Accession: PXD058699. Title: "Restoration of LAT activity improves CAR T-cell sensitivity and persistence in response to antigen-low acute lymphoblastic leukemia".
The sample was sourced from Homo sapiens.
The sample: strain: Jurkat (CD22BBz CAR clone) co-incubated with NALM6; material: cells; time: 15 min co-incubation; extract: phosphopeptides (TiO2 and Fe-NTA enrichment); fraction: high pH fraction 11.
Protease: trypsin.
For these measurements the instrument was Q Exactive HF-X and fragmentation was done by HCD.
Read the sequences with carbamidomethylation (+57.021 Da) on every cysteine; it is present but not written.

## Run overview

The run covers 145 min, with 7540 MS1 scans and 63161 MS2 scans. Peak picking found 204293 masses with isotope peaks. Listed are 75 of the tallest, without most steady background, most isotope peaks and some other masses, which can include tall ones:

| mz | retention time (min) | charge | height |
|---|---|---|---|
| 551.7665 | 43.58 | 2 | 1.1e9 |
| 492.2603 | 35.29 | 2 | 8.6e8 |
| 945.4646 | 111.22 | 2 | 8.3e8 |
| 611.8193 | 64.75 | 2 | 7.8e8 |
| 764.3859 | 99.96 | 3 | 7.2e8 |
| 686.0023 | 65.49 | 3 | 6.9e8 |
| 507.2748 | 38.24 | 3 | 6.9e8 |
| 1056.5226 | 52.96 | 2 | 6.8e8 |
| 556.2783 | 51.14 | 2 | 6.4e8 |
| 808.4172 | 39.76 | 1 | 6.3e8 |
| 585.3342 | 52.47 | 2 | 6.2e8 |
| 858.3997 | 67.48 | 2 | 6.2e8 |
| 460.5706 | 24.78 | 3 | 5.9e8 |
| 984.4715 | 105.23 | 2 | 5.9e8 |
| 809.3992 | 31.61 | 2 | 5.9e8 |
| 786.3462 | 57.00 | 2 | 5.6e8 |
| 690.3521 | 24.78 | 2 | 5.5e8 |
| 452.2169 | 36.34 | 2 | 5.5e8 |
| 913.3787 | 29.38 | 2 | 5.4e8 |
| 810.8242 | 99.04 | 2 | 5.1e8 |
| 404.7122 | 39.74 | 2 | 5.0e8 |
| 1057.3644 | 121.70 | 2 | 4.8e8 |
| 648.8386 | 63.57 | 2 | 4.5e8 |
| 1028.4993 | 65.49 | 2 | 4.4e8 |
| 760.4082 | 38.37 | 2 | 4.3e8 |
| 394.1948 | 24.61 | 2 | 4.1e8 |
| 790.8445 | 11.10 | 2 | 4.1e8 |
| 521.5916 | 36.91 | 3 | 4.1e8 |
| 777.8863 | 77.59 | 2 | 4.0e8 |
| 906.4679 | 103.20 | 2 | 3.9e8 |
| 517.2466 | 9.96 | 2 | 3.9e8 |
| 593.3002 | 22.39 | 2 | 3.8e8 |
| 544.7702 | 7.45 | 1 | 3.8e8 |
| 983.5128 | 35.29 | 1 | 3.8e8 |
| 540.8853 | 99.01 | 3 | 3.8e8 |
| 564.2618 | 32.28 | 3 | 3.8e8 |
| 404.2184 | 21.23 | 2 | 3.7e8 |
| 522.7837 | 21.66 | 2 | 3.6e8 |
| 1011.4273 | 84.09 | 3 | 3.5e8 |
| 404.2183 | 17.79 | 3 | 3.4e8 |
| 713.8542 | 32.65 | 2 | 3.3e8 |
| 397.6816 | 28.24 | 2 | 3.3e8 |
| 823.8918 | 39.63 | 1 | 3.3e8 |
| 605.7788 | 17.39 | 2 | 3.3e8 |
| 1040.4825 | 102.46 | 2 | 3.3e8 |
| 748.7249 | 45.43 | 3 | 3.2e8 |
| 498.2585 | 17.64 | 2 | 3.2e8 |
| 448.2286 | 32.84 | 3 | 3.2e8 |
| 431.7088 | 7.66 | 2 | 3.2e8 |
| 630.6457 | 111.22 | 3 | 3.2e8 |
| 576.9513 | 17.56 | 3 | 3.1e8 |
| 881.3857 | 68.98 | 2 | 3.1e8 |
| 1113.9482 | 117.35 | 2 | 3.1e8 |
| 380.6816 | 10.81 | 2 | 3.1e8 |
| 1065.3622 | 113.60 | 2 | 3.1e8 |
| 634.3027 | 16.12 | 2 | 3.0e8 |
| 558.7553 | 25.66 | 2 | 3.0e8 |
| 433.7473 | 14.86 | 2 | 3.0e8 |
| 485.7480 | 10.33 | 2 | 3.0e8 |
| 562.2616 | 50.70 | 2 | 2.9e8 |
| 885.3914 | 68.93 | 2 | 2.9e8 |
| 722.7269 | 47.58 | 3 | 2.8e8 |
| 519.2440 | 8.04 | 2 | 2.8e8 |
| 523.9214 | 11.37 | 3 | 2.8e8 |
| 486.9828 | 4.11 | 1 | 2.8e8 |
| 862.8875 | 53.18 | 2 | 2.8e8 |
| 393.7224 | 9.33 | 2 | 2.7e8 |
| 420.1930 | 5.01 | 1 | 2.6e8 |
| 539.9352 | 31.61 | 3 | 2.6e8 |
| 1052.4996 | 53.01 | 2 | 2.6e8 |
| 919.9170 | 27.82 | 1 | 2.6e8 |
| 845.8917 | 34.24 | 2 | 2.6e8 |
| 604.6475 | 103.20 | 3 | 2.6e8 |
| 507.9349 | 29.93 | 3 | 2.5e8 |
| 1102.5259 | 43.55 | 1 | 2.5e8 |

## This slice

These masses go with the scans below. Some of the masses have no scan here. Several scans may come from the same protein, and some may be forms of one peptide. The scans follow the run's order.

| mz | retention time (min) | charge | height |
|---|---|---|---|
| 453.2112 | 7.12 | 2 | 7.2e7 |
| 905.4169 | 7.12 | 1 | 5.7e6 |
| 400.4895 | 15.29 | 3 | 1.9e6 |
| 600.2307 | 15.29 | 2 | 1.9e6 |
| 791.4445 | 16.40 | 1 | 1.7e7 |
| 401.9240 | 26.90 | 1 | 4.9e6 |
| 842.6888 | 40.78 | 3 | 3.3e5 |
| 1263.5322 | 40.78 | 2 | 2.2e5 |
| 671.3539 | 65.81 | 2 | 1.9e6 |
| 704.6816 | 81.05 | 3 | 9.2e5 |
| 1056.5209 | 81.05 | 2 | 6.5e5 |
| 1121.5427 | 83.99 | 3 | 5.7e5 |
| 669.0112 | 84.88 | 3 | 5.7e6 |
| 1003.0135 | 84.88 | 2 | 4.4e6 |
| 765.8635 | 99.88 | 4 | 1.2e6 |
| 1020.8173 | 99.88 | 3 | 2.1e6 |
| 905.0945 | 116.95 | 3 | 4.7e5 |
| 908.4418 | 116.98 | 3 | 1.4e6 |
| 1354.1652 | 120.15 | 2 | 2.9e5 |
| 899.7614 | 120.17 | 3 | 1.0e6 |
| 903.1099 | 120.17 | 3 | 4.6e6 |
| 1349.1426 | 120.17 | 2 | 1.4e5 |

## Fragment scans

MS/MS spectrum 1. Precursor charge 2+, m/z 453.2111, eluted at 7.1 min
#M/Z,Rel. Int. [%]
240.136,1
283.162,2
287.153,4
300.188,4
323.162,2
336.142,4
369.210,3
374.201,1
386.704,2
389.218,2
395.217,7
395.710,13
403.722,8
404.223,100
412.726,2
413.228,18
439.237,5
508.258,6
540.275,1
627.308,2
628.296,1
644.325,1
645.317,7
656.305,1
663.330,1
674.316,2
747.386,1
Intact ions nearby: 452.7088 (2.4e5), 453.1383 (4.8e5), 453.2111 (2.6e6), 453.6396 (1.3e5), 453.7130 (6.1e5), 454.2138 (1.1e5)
Hits:
1. R(+6.02)HS(+79.97)GGGSR(+6.02), probability 99%
Peak identities: 283.16 [b2-NH3+], 300.19 [b2+], 323.16 [y7-H3PO4++], 369.21 [b3-H3PO4+], 404.22 [precursor-H3PO4++], 439.24 [y5+], 508.26 [y6-H3PO4+], 540.28 [b6-H3PO4+], 627.31 [b7-H3PO4+], 645.32 [y7-H3PO4+]

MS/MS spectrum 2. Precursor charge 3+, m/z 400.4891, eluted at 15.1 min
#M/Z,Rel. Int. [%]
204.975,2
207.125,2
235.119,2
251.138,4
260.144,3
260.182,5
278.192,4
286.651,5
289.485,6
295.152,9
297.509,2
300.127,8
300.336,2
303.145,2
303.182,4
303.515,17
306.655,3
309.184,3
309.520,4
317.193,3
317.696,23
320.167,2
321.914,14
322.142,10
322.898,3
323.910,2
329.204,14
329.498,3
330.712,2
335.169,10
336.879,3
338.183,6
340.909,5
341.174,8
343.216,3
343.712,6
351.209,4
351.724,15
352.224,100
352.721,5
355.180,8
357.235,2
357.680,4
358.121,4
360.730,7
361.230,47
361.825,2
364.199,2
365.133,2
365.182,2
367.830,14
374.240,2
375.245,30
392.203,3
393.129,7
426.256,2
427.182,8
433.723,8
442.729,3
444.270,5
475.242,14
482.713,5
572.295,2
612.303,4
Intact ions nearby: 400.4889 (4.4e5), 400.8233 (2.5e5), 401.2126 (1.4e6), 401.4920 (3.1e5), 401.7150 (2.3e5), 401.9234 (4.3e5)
Hits:
1. S(+79.97)RS(+79.97)PHYRH, probability 90%
Peak identities: 295.15 [y2-NH3+], 306.66 [y4++], 355.18 [y5++], 367.83 [precursor-H3PO4+++], 393.13 [b3-H3PO4+], 475.24 [y3+], 612.30 [y4+]

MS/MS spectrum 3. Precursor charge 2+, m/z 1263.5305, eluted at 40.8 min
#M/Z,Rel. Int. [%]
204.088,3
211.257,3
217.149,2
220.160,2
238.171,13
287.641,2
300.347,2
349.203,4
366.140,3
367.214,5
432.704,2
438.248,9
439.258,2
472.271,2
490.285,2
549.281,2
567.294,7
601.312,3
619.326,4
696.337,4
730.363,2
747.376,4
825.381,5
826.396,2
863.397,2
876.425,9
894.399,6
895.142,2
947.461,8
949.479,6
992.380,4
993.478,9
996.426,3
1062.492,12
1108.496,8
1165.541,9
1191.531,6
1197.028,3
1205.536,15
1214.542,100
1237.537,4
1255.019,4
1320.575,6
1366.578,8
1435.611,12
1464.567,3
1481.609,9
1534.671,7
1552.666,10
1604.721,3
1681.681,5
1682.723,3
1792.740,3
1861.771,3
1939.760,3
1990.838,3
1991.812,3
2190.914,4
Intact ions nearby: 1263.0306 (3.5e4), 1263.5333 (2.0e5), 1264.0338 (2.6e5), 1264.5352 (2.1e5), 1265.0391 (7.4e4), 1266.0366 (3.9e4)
Hits:
1. K(+4.03)VEEEQEADEEDVS(+79.97)EEEAESK(+4.03), probability 99%
Peak identities: 220.16 [y2-H2O+], 238.17 [y2+], 349.20 [y3-H2O+], 367.21 [y3+], 438.25 [y4+], 472.27 [b4-H2O+], 490.29 [b4+], 549.28 [y5-H2O+], 567.29 [y5+], 601.31 [b5-H2O+], 619.33 [b5+], 696.34 [y6+], 730.36 [b6-NH3+], 747.38 [b6+], 825.38 [y7+], 876.43 [b7+], 894.40 [y8-H3PO4+], 947.46 [b8+], 992.38 [y8+], 993.48 [y9-H3PO4+], 1062.49 [b9+], 1108.50 [y10-H3PO4+], 1191.53 [b10+], 1214.54 [precursor-H3PO4++], 1237.54 [y11-H3PO4+], 1255.02 [precursor-NH3++], 1320.58 [b11+], 1366.58 [y12-H3PO4+], 1435.61 [b12+], 1464.57 [y12+], 1481.61 [y13-H3PO4+], 1534.67 [b13+], 1552.67 [y14-H3PO4+], 1681.68 [y15-H3PO4+], 1861.77 [b16-H3PO4+], 1990.84 [b17-H3PO4+], 2190.91 [b19-H3PO4+]

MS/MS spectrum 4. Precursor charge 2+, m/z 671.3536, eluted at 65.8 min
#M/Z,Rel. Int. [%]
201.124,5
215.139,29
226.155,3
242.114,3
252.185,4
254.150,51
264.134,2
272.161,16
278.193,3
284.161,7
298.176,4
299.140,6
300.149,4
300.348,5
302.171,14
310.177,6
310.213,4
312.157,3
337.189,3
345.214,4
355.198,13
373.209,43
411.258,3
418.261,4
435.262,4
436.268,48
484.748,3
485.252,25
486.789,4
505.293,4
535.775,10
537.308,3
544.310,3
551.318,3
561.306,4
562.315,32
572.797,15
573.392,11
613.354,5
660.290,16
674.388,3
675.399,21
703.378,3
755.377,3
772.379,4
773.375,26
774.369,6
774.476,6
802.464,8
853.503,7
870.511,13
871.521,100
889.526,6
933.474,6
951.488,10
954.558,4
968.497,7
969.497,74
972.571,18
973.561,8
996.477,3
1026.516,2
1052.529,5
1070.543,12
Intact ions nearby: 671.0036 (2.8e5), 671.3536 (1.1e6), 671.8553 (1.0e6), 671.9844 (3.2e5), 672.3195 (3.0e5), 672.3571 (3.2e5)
Hits:
1. ASITPVLGS(+79.97)PSTK(+4.03), probability 95%
Peak identities: 201.12 [internal-SI], 215.14 [internal-IT], 252.19 [y2+], 254.15 [b3-H2O+], 272.16 [b3+], 284.16 [internal-SIT-H2O], 298.18 [internal-TPV], 302.17 [internal-SIT], 310.21 [internal-PVL], 345.21 [a4+], 355.20 [b4-H2O+], 373.21 [b4+], 411.26 [internal-ITPV], 418.26 [y4-H2O+], 436.27 [y4+], 485.25 [y9++], 486.79 [y10-H3PO4++], 505.29 [y5-H3PO4+], 535.78 [y10++], 551.32 [b6-H2O+], 562.32 [y6-H3PO4+], 660.29 [y6+], 675.40 [y7-H3PO4+], 773.38 [y7+], 871.52 [y9-H3PO4+], 951.49 [y9-H2O+], 969.50 [y9+], 972.57 [y10-H3PO4+], 1052.53 [y10-H2O+], 1070.54 [y10+]

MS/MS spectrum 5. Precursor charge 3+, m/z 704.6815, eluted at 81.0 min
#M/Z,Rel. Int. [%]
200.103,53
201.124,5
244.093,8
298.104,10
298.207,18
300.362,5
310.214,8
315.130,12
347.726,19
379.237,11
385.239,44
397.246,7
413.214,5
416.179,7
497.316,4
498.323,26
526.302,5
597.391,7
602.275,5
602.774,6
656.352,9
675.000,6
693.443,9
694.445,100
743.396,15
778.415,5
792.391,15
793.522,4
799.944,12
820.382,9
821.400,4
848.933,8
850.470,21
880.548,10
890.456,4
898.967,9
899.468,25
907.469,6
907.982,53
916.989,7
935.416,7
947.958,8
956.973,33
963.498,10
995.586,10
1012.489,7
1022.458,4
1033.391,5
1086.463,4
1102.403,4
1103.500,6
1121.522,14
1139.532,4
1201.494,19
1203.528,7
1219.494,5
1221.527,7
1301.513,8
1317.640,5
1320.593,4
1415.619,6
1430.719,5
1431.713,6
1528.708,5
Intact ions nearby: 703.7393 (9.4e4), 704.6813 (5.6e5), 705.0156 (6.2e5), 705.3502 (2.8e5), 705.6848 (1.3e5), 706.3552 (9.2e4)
Hits:
1. AQDTISR(+6.02)GS(+79.97)DDSVPVISFK(+4.03), probability 90%
2. AQDTIS(+79.97)R(+6.02)GSDDSVPVISFK(+4.03), probability 10%
The doubt is over which residue is modified.
Peak identities (best match): 200.10 [b2+], 201.12 [internal-IS], 244.09 [internal-QD], 298.10 [b3-NH3+], 298.21 [y2+], 310.21 [internal-PVI], 315.13 [b3+], 347.73 [y6++], 385.24 [y3+], 397.25 [internal-PVIS], 416.18 [b4+], 498.32 [y4+], 597.39 [y5+], 694.45 [y6+], 743.40 [y14-H3PO4++], 778.42 [b7+], 792.39 [y14++], 799.94 [y15-H3PO4++], 848.93 [y15++], 850.47 [y16-H3PO4++], 880.55 [y8+], 890.46 [y16-H2O++], 907.98 [y17-H3PO4++], 947.96 [y17-H2O++], 956.97 [y17++], 1012.49 [y18-NH3++], 1301.51 [b12-H2O+]

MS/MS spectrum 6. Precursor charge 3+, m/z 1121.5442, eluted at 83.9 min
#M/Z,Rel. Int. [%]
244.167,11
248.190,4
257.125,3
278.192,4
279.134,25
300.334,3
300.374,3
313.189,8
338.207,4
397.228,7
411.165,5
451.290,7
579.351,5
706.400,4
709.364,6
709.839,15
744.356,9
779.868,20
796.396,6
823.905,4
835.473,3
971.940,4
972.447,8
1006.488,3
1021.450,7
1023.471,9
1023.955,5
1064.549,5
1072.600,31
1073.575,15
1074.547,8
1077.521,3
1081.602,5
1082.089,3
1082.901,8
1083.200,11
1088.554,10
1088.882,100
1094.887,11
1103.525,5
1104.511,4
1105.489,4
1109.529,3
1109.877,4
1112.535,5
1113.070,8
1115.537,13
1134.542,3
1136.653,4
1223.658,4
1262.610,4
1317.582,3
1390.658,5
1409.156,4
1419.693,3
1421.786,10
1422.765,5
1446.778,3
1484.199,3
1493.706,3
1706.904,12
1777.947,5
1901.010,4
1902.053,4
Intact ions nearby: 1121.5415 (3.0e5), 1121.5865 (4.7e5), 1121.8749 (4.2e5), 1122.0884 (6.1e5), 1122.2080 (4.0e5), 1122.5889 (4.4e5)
Hits:
1. FSR(+6.02)PEESSQSR(+6.02)DS(+79.97)APSTPTSPTEFLTPGLR(+6.02), probability 80%
Peak identities: 397.23 [b3+], 709.84 [b12++], 744.36 [b13-H3PO4++], 779.87 [b14-H3PO4++], 1088.88 [precursor-H3PO4+++], 1105.49 [b20-NH3++], 1115.54 [precursor-H2O+++], 1136.65 [y10+], 1262.61 [y23++], 1409.16 [b26-H3PO4++], 1421.79 [y13+], 1706.90 [y16+], 1777.95 [y17+]

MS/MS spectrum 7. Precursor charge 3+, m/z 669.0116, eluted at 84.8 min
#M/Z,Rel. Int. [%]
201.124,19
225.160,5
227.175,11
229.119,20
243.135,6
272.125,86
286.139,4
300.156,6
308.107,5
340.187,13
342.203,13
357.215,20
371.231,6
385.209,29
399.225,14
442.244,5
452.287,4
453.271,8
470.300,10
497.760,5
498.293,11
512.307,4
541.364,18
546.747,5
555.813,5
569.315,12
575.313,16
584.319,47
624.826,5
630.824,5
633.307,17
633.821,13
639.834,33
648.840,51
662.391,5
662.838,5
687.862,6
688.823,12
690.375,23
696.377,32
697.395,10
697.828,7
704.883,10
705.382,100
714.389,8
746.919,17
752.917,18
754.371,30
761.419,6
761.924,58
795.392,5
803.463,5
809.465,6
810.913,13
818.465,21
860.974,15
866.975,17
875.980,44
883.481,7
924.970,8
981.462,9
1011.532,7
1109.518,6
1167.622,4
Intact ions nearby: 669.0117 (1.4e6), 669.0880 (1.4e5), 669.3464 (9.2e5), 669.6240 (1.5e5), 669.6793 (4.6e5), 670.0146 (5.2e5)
Hits:
1. GVDLLLEGVQGESS(+79.97)PTR(+6.02)R(+6.02), probability 80%
2. GVDLLLEGVQGES(+79.97)SPTR(+6.02)R(+6.02), probability 20%
The doubt is over which residue is modified.
Peak identities (best match): 201.12 [internal-DL-CO], 227.18 [internal-LL], 229.12 [internal-DL], 243.14 [internal-LE], 272.13 [b3+], 286.14 [internal-EGV], 300.16 [internal-LEG], 342.20 [internal-DLL], 357.22 [a4+], 385.21 [b4+], 399.23 [internal-LEGV], 442.24 [y8-H3PO4++], 470.30 [a5+], 498.29 [b5+], 541.36 [y4+], 546.75 [y9-NH3++], 555.81 [y10-H3PO4++], 584.32 [y11-H3PO4++], 633.31 [y11++], 648.84 [y12-H3PO4++], 688.82 [y12-H2O++], 697.83 [y12++], 705.38 [y13-H3PO4++], 754.37 [y13++], 761.92 [y14-H3PO4++], 795.39 [y6+], 810.91 [y14++], 818.47 [y15-H3PO4++], 875.98 [y16-H3PO4++], 883.48 [y8-H3PO4+], 924.97 [y16++], 981.46 [y8+], 1011.53 [y9-H3PO4+], 1109.52 [y9+], 1167.62 [y11-H3PO4+]

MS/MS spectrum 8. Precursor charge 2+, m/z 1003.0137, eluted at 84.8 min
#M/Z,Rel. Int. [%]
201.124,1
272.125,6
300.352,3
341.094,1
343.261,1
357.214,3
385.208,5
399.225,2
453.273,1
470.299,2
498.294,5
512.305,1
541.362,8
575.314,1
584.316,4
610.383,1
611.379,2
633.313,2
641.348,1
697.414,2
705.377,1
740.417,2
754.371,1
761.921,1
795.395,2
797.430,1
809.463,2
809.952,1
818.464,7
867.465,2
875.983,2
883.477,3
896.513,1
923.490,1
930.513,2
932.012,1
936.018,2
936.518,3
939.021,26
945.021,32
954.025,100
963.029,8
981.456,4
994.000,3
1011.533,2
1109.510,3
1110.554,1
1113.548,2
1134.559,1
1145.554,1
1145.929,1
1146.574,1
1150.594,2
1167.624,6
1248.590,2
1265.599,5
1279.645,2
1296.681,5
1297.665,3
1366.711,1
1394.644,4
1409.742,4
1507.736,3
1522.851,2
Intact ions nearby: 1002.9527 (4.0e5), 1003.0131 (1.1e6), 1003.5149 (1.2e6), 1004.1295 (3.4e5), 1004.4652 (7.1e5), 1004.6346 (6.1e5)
Hits:
1. GVDLLLEGVQGESS(+79.97)PTR(+6.02)R(+6.02), probability 95%
Peak identities: 272.13 [b3+], 343.26 [y2+], 357.21 [a4+], 385.21 [b4+], 399.23 [internal-LEGV], 470.30 [a5+], 498.29 [b5+], 541.36 [y4+], 584.32 [y11-H3PO4++], 610.38 [y5-H3PO4+], 611.38 [b6+], 633.31 [y11++], 697.41 [y6-H3PO4+], 705.38 [y13-H3PO4++], 740.42 [b7+], 754.37 [y13++], 761.92 [y14-H3PO4++], 795.40 [y6+], 818.46 [y15-H3PO4++], 867.47 [y15++], 875.98 [y16-H3PO4++], 883.48 [y8-H3PO4+], 896.51 [b9+], 954.03 [precursor-H3PO4++], 981.46 [y8+], 994.00 [precursor-H2O++], 1011.53 [y9-H3PO4+], 1109.51 [y9+], 1167.62 [y11-H3PO4+], 1248.59 [y11-NH3+], 1265.60 [y11+], 1279.65 [b13-H2O+], 1296.68 [y12-H3PO4+], 1297.67 [b13+], 1394.64 [y12+], 1409.74 [y13-H3PO4+], 1507.74 [y13+], 1522.85 [y14-H3PO4+]

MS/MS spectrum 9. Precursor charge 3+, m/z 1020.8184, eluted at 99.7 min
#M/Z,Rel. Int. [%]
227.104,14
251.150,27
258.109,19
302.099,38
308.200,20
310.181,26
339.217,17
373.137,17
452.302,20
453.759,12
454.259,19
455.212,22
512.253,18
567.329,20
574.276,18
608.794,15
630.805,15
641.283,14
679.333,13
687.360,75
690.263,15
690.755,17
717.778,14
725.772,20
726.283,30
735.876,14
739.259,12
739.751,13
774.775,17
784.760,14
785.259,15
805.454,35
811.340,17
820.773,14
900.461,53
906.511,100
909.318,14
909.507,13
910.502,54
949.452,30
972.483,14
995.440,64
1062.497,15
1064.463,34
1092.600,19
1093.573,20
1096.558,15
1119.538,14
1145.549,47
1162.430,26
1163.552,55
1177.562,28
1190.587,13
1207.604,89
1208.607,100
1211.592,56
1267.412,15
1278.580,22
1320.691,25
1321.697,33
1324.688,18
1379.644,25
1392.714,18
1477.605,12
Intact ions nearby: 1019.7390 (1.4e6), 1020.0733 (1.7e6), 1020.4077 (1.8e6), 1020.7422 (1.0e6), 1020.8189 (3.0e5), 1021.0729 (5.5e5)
Hits:
1. AHLDHIPDYTPPLLTTIS(+79.97)PEQESDER(+6.02), probability 99%
Peak identities: 308.20 [internal-PPL], 310.18 [y2+], 574.28 [b5+], 630.81 [b11++], 641.28 [y5+], 679.33 [b12++], 687.36 [b6+], 735.88 [b13++], 900.46 [y16-H3PO4++], 949.45 [y16++], 995.44 [y8+], 1062.50 [b9+], 1064.46 [y9-H3PO4+], 1145.55 [b10-H2O+], 1162.43 [y9+], 1163.55 [b10+], 1278.58 [y11-H3PO4+], 1379.64 [y12-H3PO4+], 1477.61 [y12+]

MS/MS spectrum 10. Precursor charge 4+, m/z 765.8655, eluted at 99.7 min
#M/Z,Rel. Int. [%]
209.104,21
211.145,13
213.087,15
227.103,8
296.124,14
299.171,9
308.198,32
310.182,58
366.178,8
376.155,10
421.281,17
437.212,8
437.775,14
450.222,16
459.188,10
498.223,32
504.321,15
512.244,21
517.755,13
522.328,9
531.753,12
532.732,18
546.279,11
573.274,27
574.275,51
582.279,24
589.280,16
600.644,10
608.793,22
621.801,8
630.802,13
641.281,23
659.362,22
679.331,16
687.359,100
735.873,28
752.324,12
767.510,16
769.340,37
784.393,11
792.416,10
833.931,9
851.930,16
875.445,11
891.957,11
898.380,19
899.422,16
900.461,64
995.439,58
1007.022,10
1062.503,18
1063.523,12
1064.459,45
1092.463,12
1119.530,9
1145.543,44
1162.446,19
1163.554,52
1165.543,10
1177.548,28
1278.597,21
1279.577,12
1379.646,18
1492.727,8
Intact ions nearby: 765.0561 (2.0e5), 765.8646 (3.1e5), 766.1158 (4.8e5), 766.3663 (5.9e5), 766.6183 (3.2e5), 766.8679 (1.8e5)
The same neutral mass as scan 9, in a different charge state and at about the same time. Shared peaks include that scan's b10+, b11++, b12++, b13++, y2+, y5+, y8+ and y9+.
Hits:
1. AHLDHIPDYTPPLLTTIS(+79.97)PEQESDER(+6.02), probability 99%
Peak identities: 209.10 [b2+], 211.15 [internal-IP], 213.09 [internal-PD], 227.10 [internal-PE], 308.20 [internal-PPL], 310.18 [y2+], 366.18 [internal-HLD], 421.28 [internal-PPLL], 437.21 [b4+], 450.22 [b8++], 498.22 [y8++], 512.24 [y4+], 522.33 [internal-PPLLT], 531.75 [b9++], 532.73 [y9-H3PO4++], 546.28 [a5+], 573.27 [b10-H2O++], 574.28 [b5+], 582.28 [b10++], 589.28 [y10-H3PO4++], 621.80 [b11-H2O++], 630.80 [b11++], 641.28 [y5+], 659.36 [a6+], 679.33 [b12++], 687.36 [b6+], 735.87 [b13++], 752.32 [y6-NH3+], 769.34 [y6+], 792.42 [b14++], 833.93 [b15-H2O++], 851.93 [y15-H3PO4++], 898.38 [y7+], 900.46 [y16-H3PO4++], 995.44 [y8+], 1062.50 [b9+], 1064.46 [y9-H3PO4+], 1145.54 [b10-H2O+], 1162.45 [y9+], 1163.55 [b10+], 1177.55 [y10-H3PO4+], 1278.60 [y11-H3PO4+], 1379.65 [y12-H3PO4+], 1492.73 [y13-H3PO4+]

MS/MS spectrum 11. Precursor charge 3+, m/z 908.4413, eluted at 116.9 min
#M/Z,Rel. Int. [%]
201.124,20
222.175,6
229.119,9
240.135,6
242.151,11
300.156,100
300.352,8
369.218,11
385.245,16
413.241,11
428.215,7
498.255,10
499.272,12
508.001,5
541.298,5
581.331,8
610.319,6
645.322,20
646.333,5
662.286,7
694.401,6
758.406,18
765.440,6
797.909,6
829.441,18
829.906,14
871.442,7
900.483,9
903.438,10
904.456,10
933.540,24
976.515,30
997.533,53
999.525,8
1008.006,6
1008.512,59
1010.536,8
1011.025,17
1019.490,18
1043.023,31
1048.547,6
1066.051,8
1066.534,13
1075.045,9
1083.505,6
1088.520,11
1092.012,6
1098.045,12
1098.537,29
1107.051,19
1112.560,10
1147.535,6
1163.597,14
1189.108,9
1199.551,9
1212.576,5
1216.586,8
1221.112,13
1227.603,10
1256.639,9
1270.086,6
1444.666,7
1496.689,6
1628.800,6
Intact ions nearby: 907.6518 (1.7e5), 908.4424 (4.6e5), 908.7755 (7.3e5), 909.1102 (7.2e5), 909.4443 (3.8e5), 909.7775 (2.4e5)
Hits:
1. IADLQS(+79.97)PLFR(+6.02)GPDDDPAALFEM(+15.99)AK(+4.03), probability 99%
Peak identities: 201.12 [internal-DL-CO], 222.18 [y2+], 229.12 [internal-DL], 240.14 [internal-PAA], 242.15 [internal-LQ], 300.16 [b3+], 369.22 [y3+], 385.25 [a4+], 413.24 [b4+], 428.22 [internal-ADLQ], 498.26 [y4+], 499.27 [y9++], 541.30 [b5+], 610.32 [b6-H3PO4+], 645.32 [y5+], 758.41 [y6+], 765.44 [y7-CH4SO+], 797.91 [y15-CH4SO++], 829.44 [y7+], 829.91 [y15++], 871.44 [y16-CH4SO++], 900.48 [y8+], 903.44 [y16++], 933.54 [y9-CH4SO+], 976.52 [y18-CH4SO++], 997.53 [y9+], 1008.51 [y18++], 1043.02 [y19-H3PO4++], 1083.51 [y19-NH3++], 1092.01 [y19++], 1107.05 [y20-H3PO4++], 1112.56 [y10+], 1147.54 [y20-NH3++], 1163.60 [y21-H3PO4++], 1212.58 [y21++], 1221.11 [y22-H3PO4++], 1256.64 [y23-H3PO4++], 1270.09 [y22++], 1496.69 [y14+], 1628.80 [b15-H3PO4+]

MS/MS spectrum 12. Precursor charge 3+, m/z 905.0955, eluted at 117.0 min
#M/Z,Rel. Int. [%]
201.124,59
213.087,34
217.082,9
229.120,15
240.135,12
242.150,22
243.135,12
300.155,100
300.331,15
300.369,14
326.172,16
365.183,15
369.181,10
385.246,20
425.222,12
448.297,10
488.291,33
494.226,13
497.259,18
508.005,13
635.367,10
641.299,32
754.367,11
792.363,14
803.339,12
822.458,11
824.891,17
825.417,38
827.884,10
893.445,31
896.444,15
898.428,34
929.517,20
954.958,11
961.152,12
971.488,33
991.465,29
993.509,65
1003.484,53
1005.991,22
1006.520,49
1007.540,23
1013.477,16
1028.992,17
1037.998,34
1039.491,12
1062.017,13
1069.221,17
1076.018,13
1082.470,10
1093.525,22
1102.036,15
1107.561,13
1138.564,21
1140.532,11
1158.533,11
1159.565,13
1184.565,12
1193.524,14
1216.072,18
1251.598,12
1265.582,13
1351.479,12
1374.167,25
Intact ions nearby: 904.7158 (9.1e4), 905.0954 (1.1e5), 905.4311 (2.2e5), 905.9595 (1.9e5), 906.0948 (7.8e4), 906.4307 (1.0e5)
Against scan 11, the neutral mass is about 10.04 Da lighter. The peaks in common include scan 11's b3+. Shifted by that mass, divided by the ion's charge: scan 11's y15++ to 824.89, y16++ to 898.43, y18++ to 1003.48.
Hits:
1. IADLQS(+79.97)PLFRGPDDDPAALFEM(+15.99)AK, probability 99%
Peak identities: 201.12 [y2-NH3+], 213.09 [internal-PD], 229.12 [internal-DL], 240.14 [internal-PAA], 242.15 [internal-LQ], 300.16 [b3+], 365.18 [y3+], 369.18 [y6-NH3++], 494.23 [y4+], 497.26 [y9++], 641.30 [y5+], 754.37 [y6+], 824.89 [y15++], 825.42 [y7+], 896.44 [y8+], 898.43 [y16++], 954.96 [y17++], 971.49 [y18-CH4SO++], 993.51 [y9+], 1003.48 [y18++], 1038.00 [y19-H3PO4++], 1102.04 [y20-H3PO4++], 1159.57 [y11-CH4SO+], 1216.07 [y22-H3PO4++], 1251.60 [y23-H3PO4++]

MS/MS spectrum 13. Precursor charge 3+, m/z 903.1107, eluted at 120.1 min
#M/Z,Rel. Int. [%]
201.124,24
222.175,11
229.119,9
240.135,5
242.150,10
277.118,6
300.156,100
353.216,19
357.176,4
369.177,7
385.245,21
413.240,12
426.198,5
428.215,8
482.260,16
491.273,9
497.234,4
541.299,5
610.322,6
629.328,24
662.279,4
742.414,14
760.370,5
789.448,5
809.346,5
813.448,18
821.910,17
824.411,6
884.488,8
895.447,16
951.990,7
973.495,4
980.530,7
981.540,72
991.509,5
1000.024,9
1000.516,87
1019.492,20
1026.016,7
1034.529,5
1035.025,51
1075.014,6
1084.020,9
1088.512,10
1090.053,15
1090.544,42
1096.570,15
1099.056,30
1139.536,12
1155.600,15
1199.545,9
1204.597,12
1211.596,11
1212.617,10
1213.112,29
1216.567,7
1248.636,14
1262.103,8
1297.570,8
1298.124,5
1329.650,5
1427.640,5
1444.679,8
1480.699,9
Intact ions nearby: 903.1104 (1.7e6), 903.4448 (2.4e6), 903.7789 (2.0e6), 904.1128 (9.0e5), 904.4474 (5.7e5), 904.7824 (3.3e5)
Relative to scan 11, the neutral mass is about 15.99 Da lighter. Shared peaks include scan 11's b3+, b4+, b5+ and y2+. Moved by the same mass: scan 11's y3+ to 353.22, y4+ to 482.26, y5+ to 629.33, y6+ to 742.41, y7+ to 813.45.
Hits:
1. IADLQS(+79.97)PLFR(+6.02)GPDDDPAALFEMAK(+4.03), probability 99%
Peak identities: 201.12 [internal-DL-CO], 222.18 [y2+], 229.12 [internal-DL], 240.14 [internal-PAA], 242.15 [internal-LQ], 277.12 [internal-FE], 300.16 [b3+], 353.22 [y3+], 357.18 [internal-DLQ], 385.25 [a4+], 413.24 [b4+], 428.22 [internal-ADLQ], 482.26 [y4+], 491.27 [y9++], 541.30 [b5+], 610.32 [b6-H3PO4+], 629.33 [y5+], 742.41 [y6+], 813.45 [y7+], 821.91 [y15++], 884.49 [y8+], 895.45 [y16++], 951.99 [y17++], 981.54 [y9+], 991.51 [y18-H2O++], 1000.52 [y18++], 1035.03 [y19-H3PO4++], 1075.01 [y19-H2O++], 1084.02 [y19++], 1096.57 [y10+], 1099.06 [y20-H3PO4++], 1139.54 [y20-NH3++], 1155.60 [y21-H3PO4++], 1204.60 [y21++], 1211.60 [y11+], 1213.11 [y22-H3PO4++], 1248.64 [y23-H3PO4++], 1262.10 [y22++], 1480.70 [y14+]

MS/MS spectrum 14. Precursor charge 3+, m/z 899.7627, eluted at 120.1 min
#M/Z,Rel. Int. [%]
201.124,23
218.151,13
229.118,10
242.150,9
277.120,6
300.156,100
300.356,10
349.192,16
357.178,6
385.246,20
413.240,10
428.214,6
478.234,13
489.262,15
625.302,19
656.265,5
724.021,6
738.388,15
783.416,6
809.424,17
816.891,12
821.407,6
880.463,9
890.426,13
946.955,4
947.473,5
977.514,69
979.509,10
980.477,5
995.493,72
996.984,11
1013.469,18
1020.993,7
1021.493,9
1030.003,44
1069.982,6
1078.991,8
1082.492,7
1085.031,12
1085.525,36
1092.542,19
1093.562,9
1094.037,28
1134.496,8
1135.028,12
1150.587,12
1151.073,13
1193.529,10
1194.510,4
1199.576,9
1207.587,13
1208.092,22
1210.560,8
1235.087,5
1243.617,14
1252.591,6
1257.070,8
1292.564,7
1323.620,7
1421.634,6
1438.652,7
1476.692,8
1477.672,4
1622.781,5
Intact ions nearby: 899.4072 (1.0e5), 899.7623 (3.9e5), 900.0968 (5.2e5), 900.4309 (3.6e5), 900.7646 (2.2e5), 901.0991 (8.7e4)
Against scan 12, the neutral mass is about 16.00 Da lighter. Shared peaks include scan 12's b3+. Shifted by that mass: scan 12's y3+ to 349.19, y4+ to 478.23, y5+ to 625.30, y7+ to 809.42, y8+ to 880.46.
Hits:
1. IADLQS(+79.97)PLFRGPDDDPAALFEMAK, probability 99%
Peak identities: 201.12 [y2-NH3+], 218.15 [y2+], 229.12 [internal-DL], 242.15 [internal-LQ], 277.12 [internal-FE], 300.16 [b3+], 349.19 [y3+], 357.18 [internal-DLQ], 385.25 [a4+], 413.24 [b4+], 428.21 [internal-ADLQ], 478.23 [y4+], 489.26 [y9++], 625.30 [y5+], 738.39 [y6+], 809.42 [y7+], 816.89 [y15++], 880.46 [y8+], 890.43 [y16++], 977.51 [y9+], 995.49 [y18++], 1030.00 [y19-H3PO4++], 1069.98 [y19-H2O++], 1078.99 [y19++], 1092.54 [y10+], 1094.04 [y20-H3PO4++], 1208.09 [y22-H3PO4++], 1243.62 [y23-H3PO4++], 1257.07 [y22++], 1622.78 [b15-H3PO4+]

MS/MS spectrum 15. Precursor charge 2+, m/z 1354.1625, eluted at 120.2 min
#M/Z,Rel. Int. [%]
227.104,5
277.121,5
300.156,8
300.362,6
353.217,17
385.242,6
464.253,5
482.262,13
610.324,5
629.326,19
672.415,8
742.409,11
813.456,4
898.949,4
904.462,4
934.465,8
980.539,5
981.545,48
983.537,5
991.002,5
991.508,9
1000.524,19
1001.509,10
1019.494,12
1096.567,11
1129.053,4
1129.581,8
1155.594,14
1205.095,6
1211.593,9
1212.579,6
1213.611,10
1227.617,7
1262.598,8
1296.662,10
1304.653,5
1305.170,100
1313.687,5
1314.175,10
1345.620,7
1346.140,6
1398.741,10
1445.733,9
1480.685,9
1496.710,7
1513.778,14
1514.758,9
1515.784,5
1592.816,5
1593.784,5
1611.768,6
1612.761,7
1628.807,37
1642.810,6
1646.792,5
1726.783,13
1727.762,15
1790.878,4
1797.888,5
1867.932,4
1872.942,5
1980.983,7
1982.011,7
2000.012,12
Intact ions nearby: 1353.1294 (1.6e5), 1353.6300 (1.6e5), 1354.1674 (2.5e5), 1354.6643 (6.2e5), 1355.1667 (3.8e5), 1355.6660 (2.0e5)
The same neutral mass as scan 13, at another charge and at about the same time. Shared peaks include that scan's y5+, y6+, y7+, y9+, y10+, y11+, y14+ and y18++.
Hits:
1. IADLQS(+79.97)PLFR(+6.02)GPDDDPAALFEMAK(+4.03), probability 99%
Peak identities: 277.12 [internal-FE], 300.16 [b3+], 353.22 [y3+], 464.25 [y4-H2O+], 482.26 [y4+], 610.32 [b6-H3PO4+], 629.33 [y5+], 742.41 [y6+], 813.46 [y7+], 898.95 [b17-H3PO4++], 934.47 [b18-H3PO4++], 981.55 [y9+], 991.00 [b19-H3PO4++], 991.51 [y18-H2O++], 1000.52 [y18++], 1096.57 [y10+], 1129.05 [b21-H3PO4++], 1155.59 [y21-H3PO4++], 1211.59 [y11+], 1227.62 [b10+], 1305.17 [precursor-H3PO4++], 1345.62 [precursor-NH3++], 1398.74 [b13-H3PO4+], 1480.69 [y14+], 1496.71 [b13+], 1513.78 [b14-H3PO4+], 1611.77 [b14+], 1612.76 [b14+ isotope], 1628.81 [b15-H3PO4+], 1642.81 [y15+], 1726.78 [b15+], 1867.93 [b18-H3PO4+], 1980.98 [b19-H3PO4+], 1982.01 [y18-H2O+], 2000.01 [y18+]

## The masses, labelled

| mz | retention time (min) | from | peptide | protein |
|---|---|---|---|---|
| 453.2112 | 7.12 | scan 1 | R(+6.02)HS(+79.97)GGGSR(+6.02) | CLASRP |
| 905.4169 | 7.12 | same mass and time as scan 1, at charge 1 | R(+6.02)HS(+79.97)GGGSR(+6.02) | CLASRP |
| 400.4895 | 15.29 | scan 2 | S(+79.97)RS(+79.97)PHYRH | CLASRP |
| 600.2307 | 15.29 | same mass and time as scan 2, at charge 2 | S(+79.97)RS(+79.97)PHYRH | CLASRP |
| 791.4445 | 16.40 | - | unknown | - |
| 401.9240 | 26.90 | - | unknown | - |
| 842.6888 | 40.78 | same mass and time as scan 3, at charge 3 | K(+4.03)VEEEQEADEEDVS(+79.97)EEEAESK(+4.03) | TMX1 |
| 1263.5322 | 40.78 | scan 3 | K(+4.03)VEEEQEADEEDVS(+79.97)EEEAESK(+4.03) | TMX1 |
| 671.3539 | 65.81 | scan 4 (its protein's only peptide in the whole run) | ASITPVLGS(+79.97)PSTK(+4.03) | FAM13B (rests on one peptide) |
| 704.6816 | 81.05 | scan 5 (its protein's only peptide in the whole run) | AQDTISR(+6.02)GS(+79.97)DDSVPVISFK(+4.03) (site uncertain) | RPS6KC1 (rests on one peptide) |
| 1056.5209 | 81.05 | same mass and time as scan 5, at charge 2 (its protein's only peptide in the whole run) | AQDTISR(+6.02)GS(+79.97)DDSVPVISFK(+4.03) (site uncertain) | RPS6KC1 (rests on one peptide) |
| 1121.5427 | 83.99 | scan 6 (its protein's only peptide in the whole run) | FSR(+6.02)PEESSQSR(+6.02)DS(+79.97)APSTPTSPTEFLTPGLR(+6.02) (uncertain) | SACS, if the peptide is right (rests on one peptide) |
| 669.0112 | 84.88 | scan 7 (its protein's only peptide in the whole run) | GVDLLLEGVQGESS(+79.97)PTR(+6.02)R(+6.02) (site uncertain) | RPS6KC1 (rests on one peptide) |
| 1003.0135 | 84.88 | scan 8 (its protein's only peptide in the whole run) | GVDLLLEGVQGESS(+79.97)PTR(+6.02)R(+6.02) | RPS6KC1 (rests on one peptide) |
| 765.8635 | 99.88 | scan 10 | AHLDHIPDYTPPLLTTIS(+79.97)PEQESDER(+6.02) | CLASRP |
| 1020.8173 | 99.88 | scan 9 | AHLDHIPDYTPPLLTTIS(+79.97)PEQESDER(+6.02) | CLASRP |
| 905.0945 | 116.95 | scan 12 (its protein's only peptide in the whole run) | IADLQS(+79.97)PLFRGPDDDPAALFEM(+15.99)AK | SACS (rests on one peptide) |
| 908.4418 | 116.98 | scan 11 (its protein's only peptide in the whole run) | IADLQS(+79.97)PLFR(+6.02)GPDDDPAALFEM(+15.99)AK(+4.03) | SACS (rests on one peptide) |
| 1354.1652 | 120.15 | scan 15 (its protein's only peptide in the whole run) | IADLQS(+79.97)PLFR(+6.02)GPDDDPAALFEMAK(+4.03) | SACS (rests on one peptide) |
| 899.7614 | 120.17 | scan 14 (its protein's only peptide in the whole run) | IADLQS(+79.97)PLFRGPDDDPAALFEMAK | SACS (rests on one peptide) |
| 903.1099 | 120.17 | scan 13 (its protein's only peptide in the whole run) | IADLQS(+79.97)PLFR(+6.02)GPDDDPAALFEMAK(+4.03) | SACS (rests on one peptide) |
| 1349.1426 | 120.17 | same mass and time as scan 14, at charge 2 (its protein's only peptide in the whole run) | IADLQS(+79.97)PLFRGPDDDPAALFEMAK | SACS (rests on one peptide) |

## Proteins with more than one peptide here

- Scans 1, 2, 9 and 10: 3 peptides of CLK4-associating serine/arginine rich protein (CLASRP, Q8N2M8). These scans cover residues 84-109, 441-448 and 667-674 of its 674 residues.
- Scans 5, 7 and 8: 2 peptides of Ribosomal protein S6 kinase delta-1 (RPS6KC1, Q96S38). These scans cover residues 269-286 and 656-674 of its 1066 residues.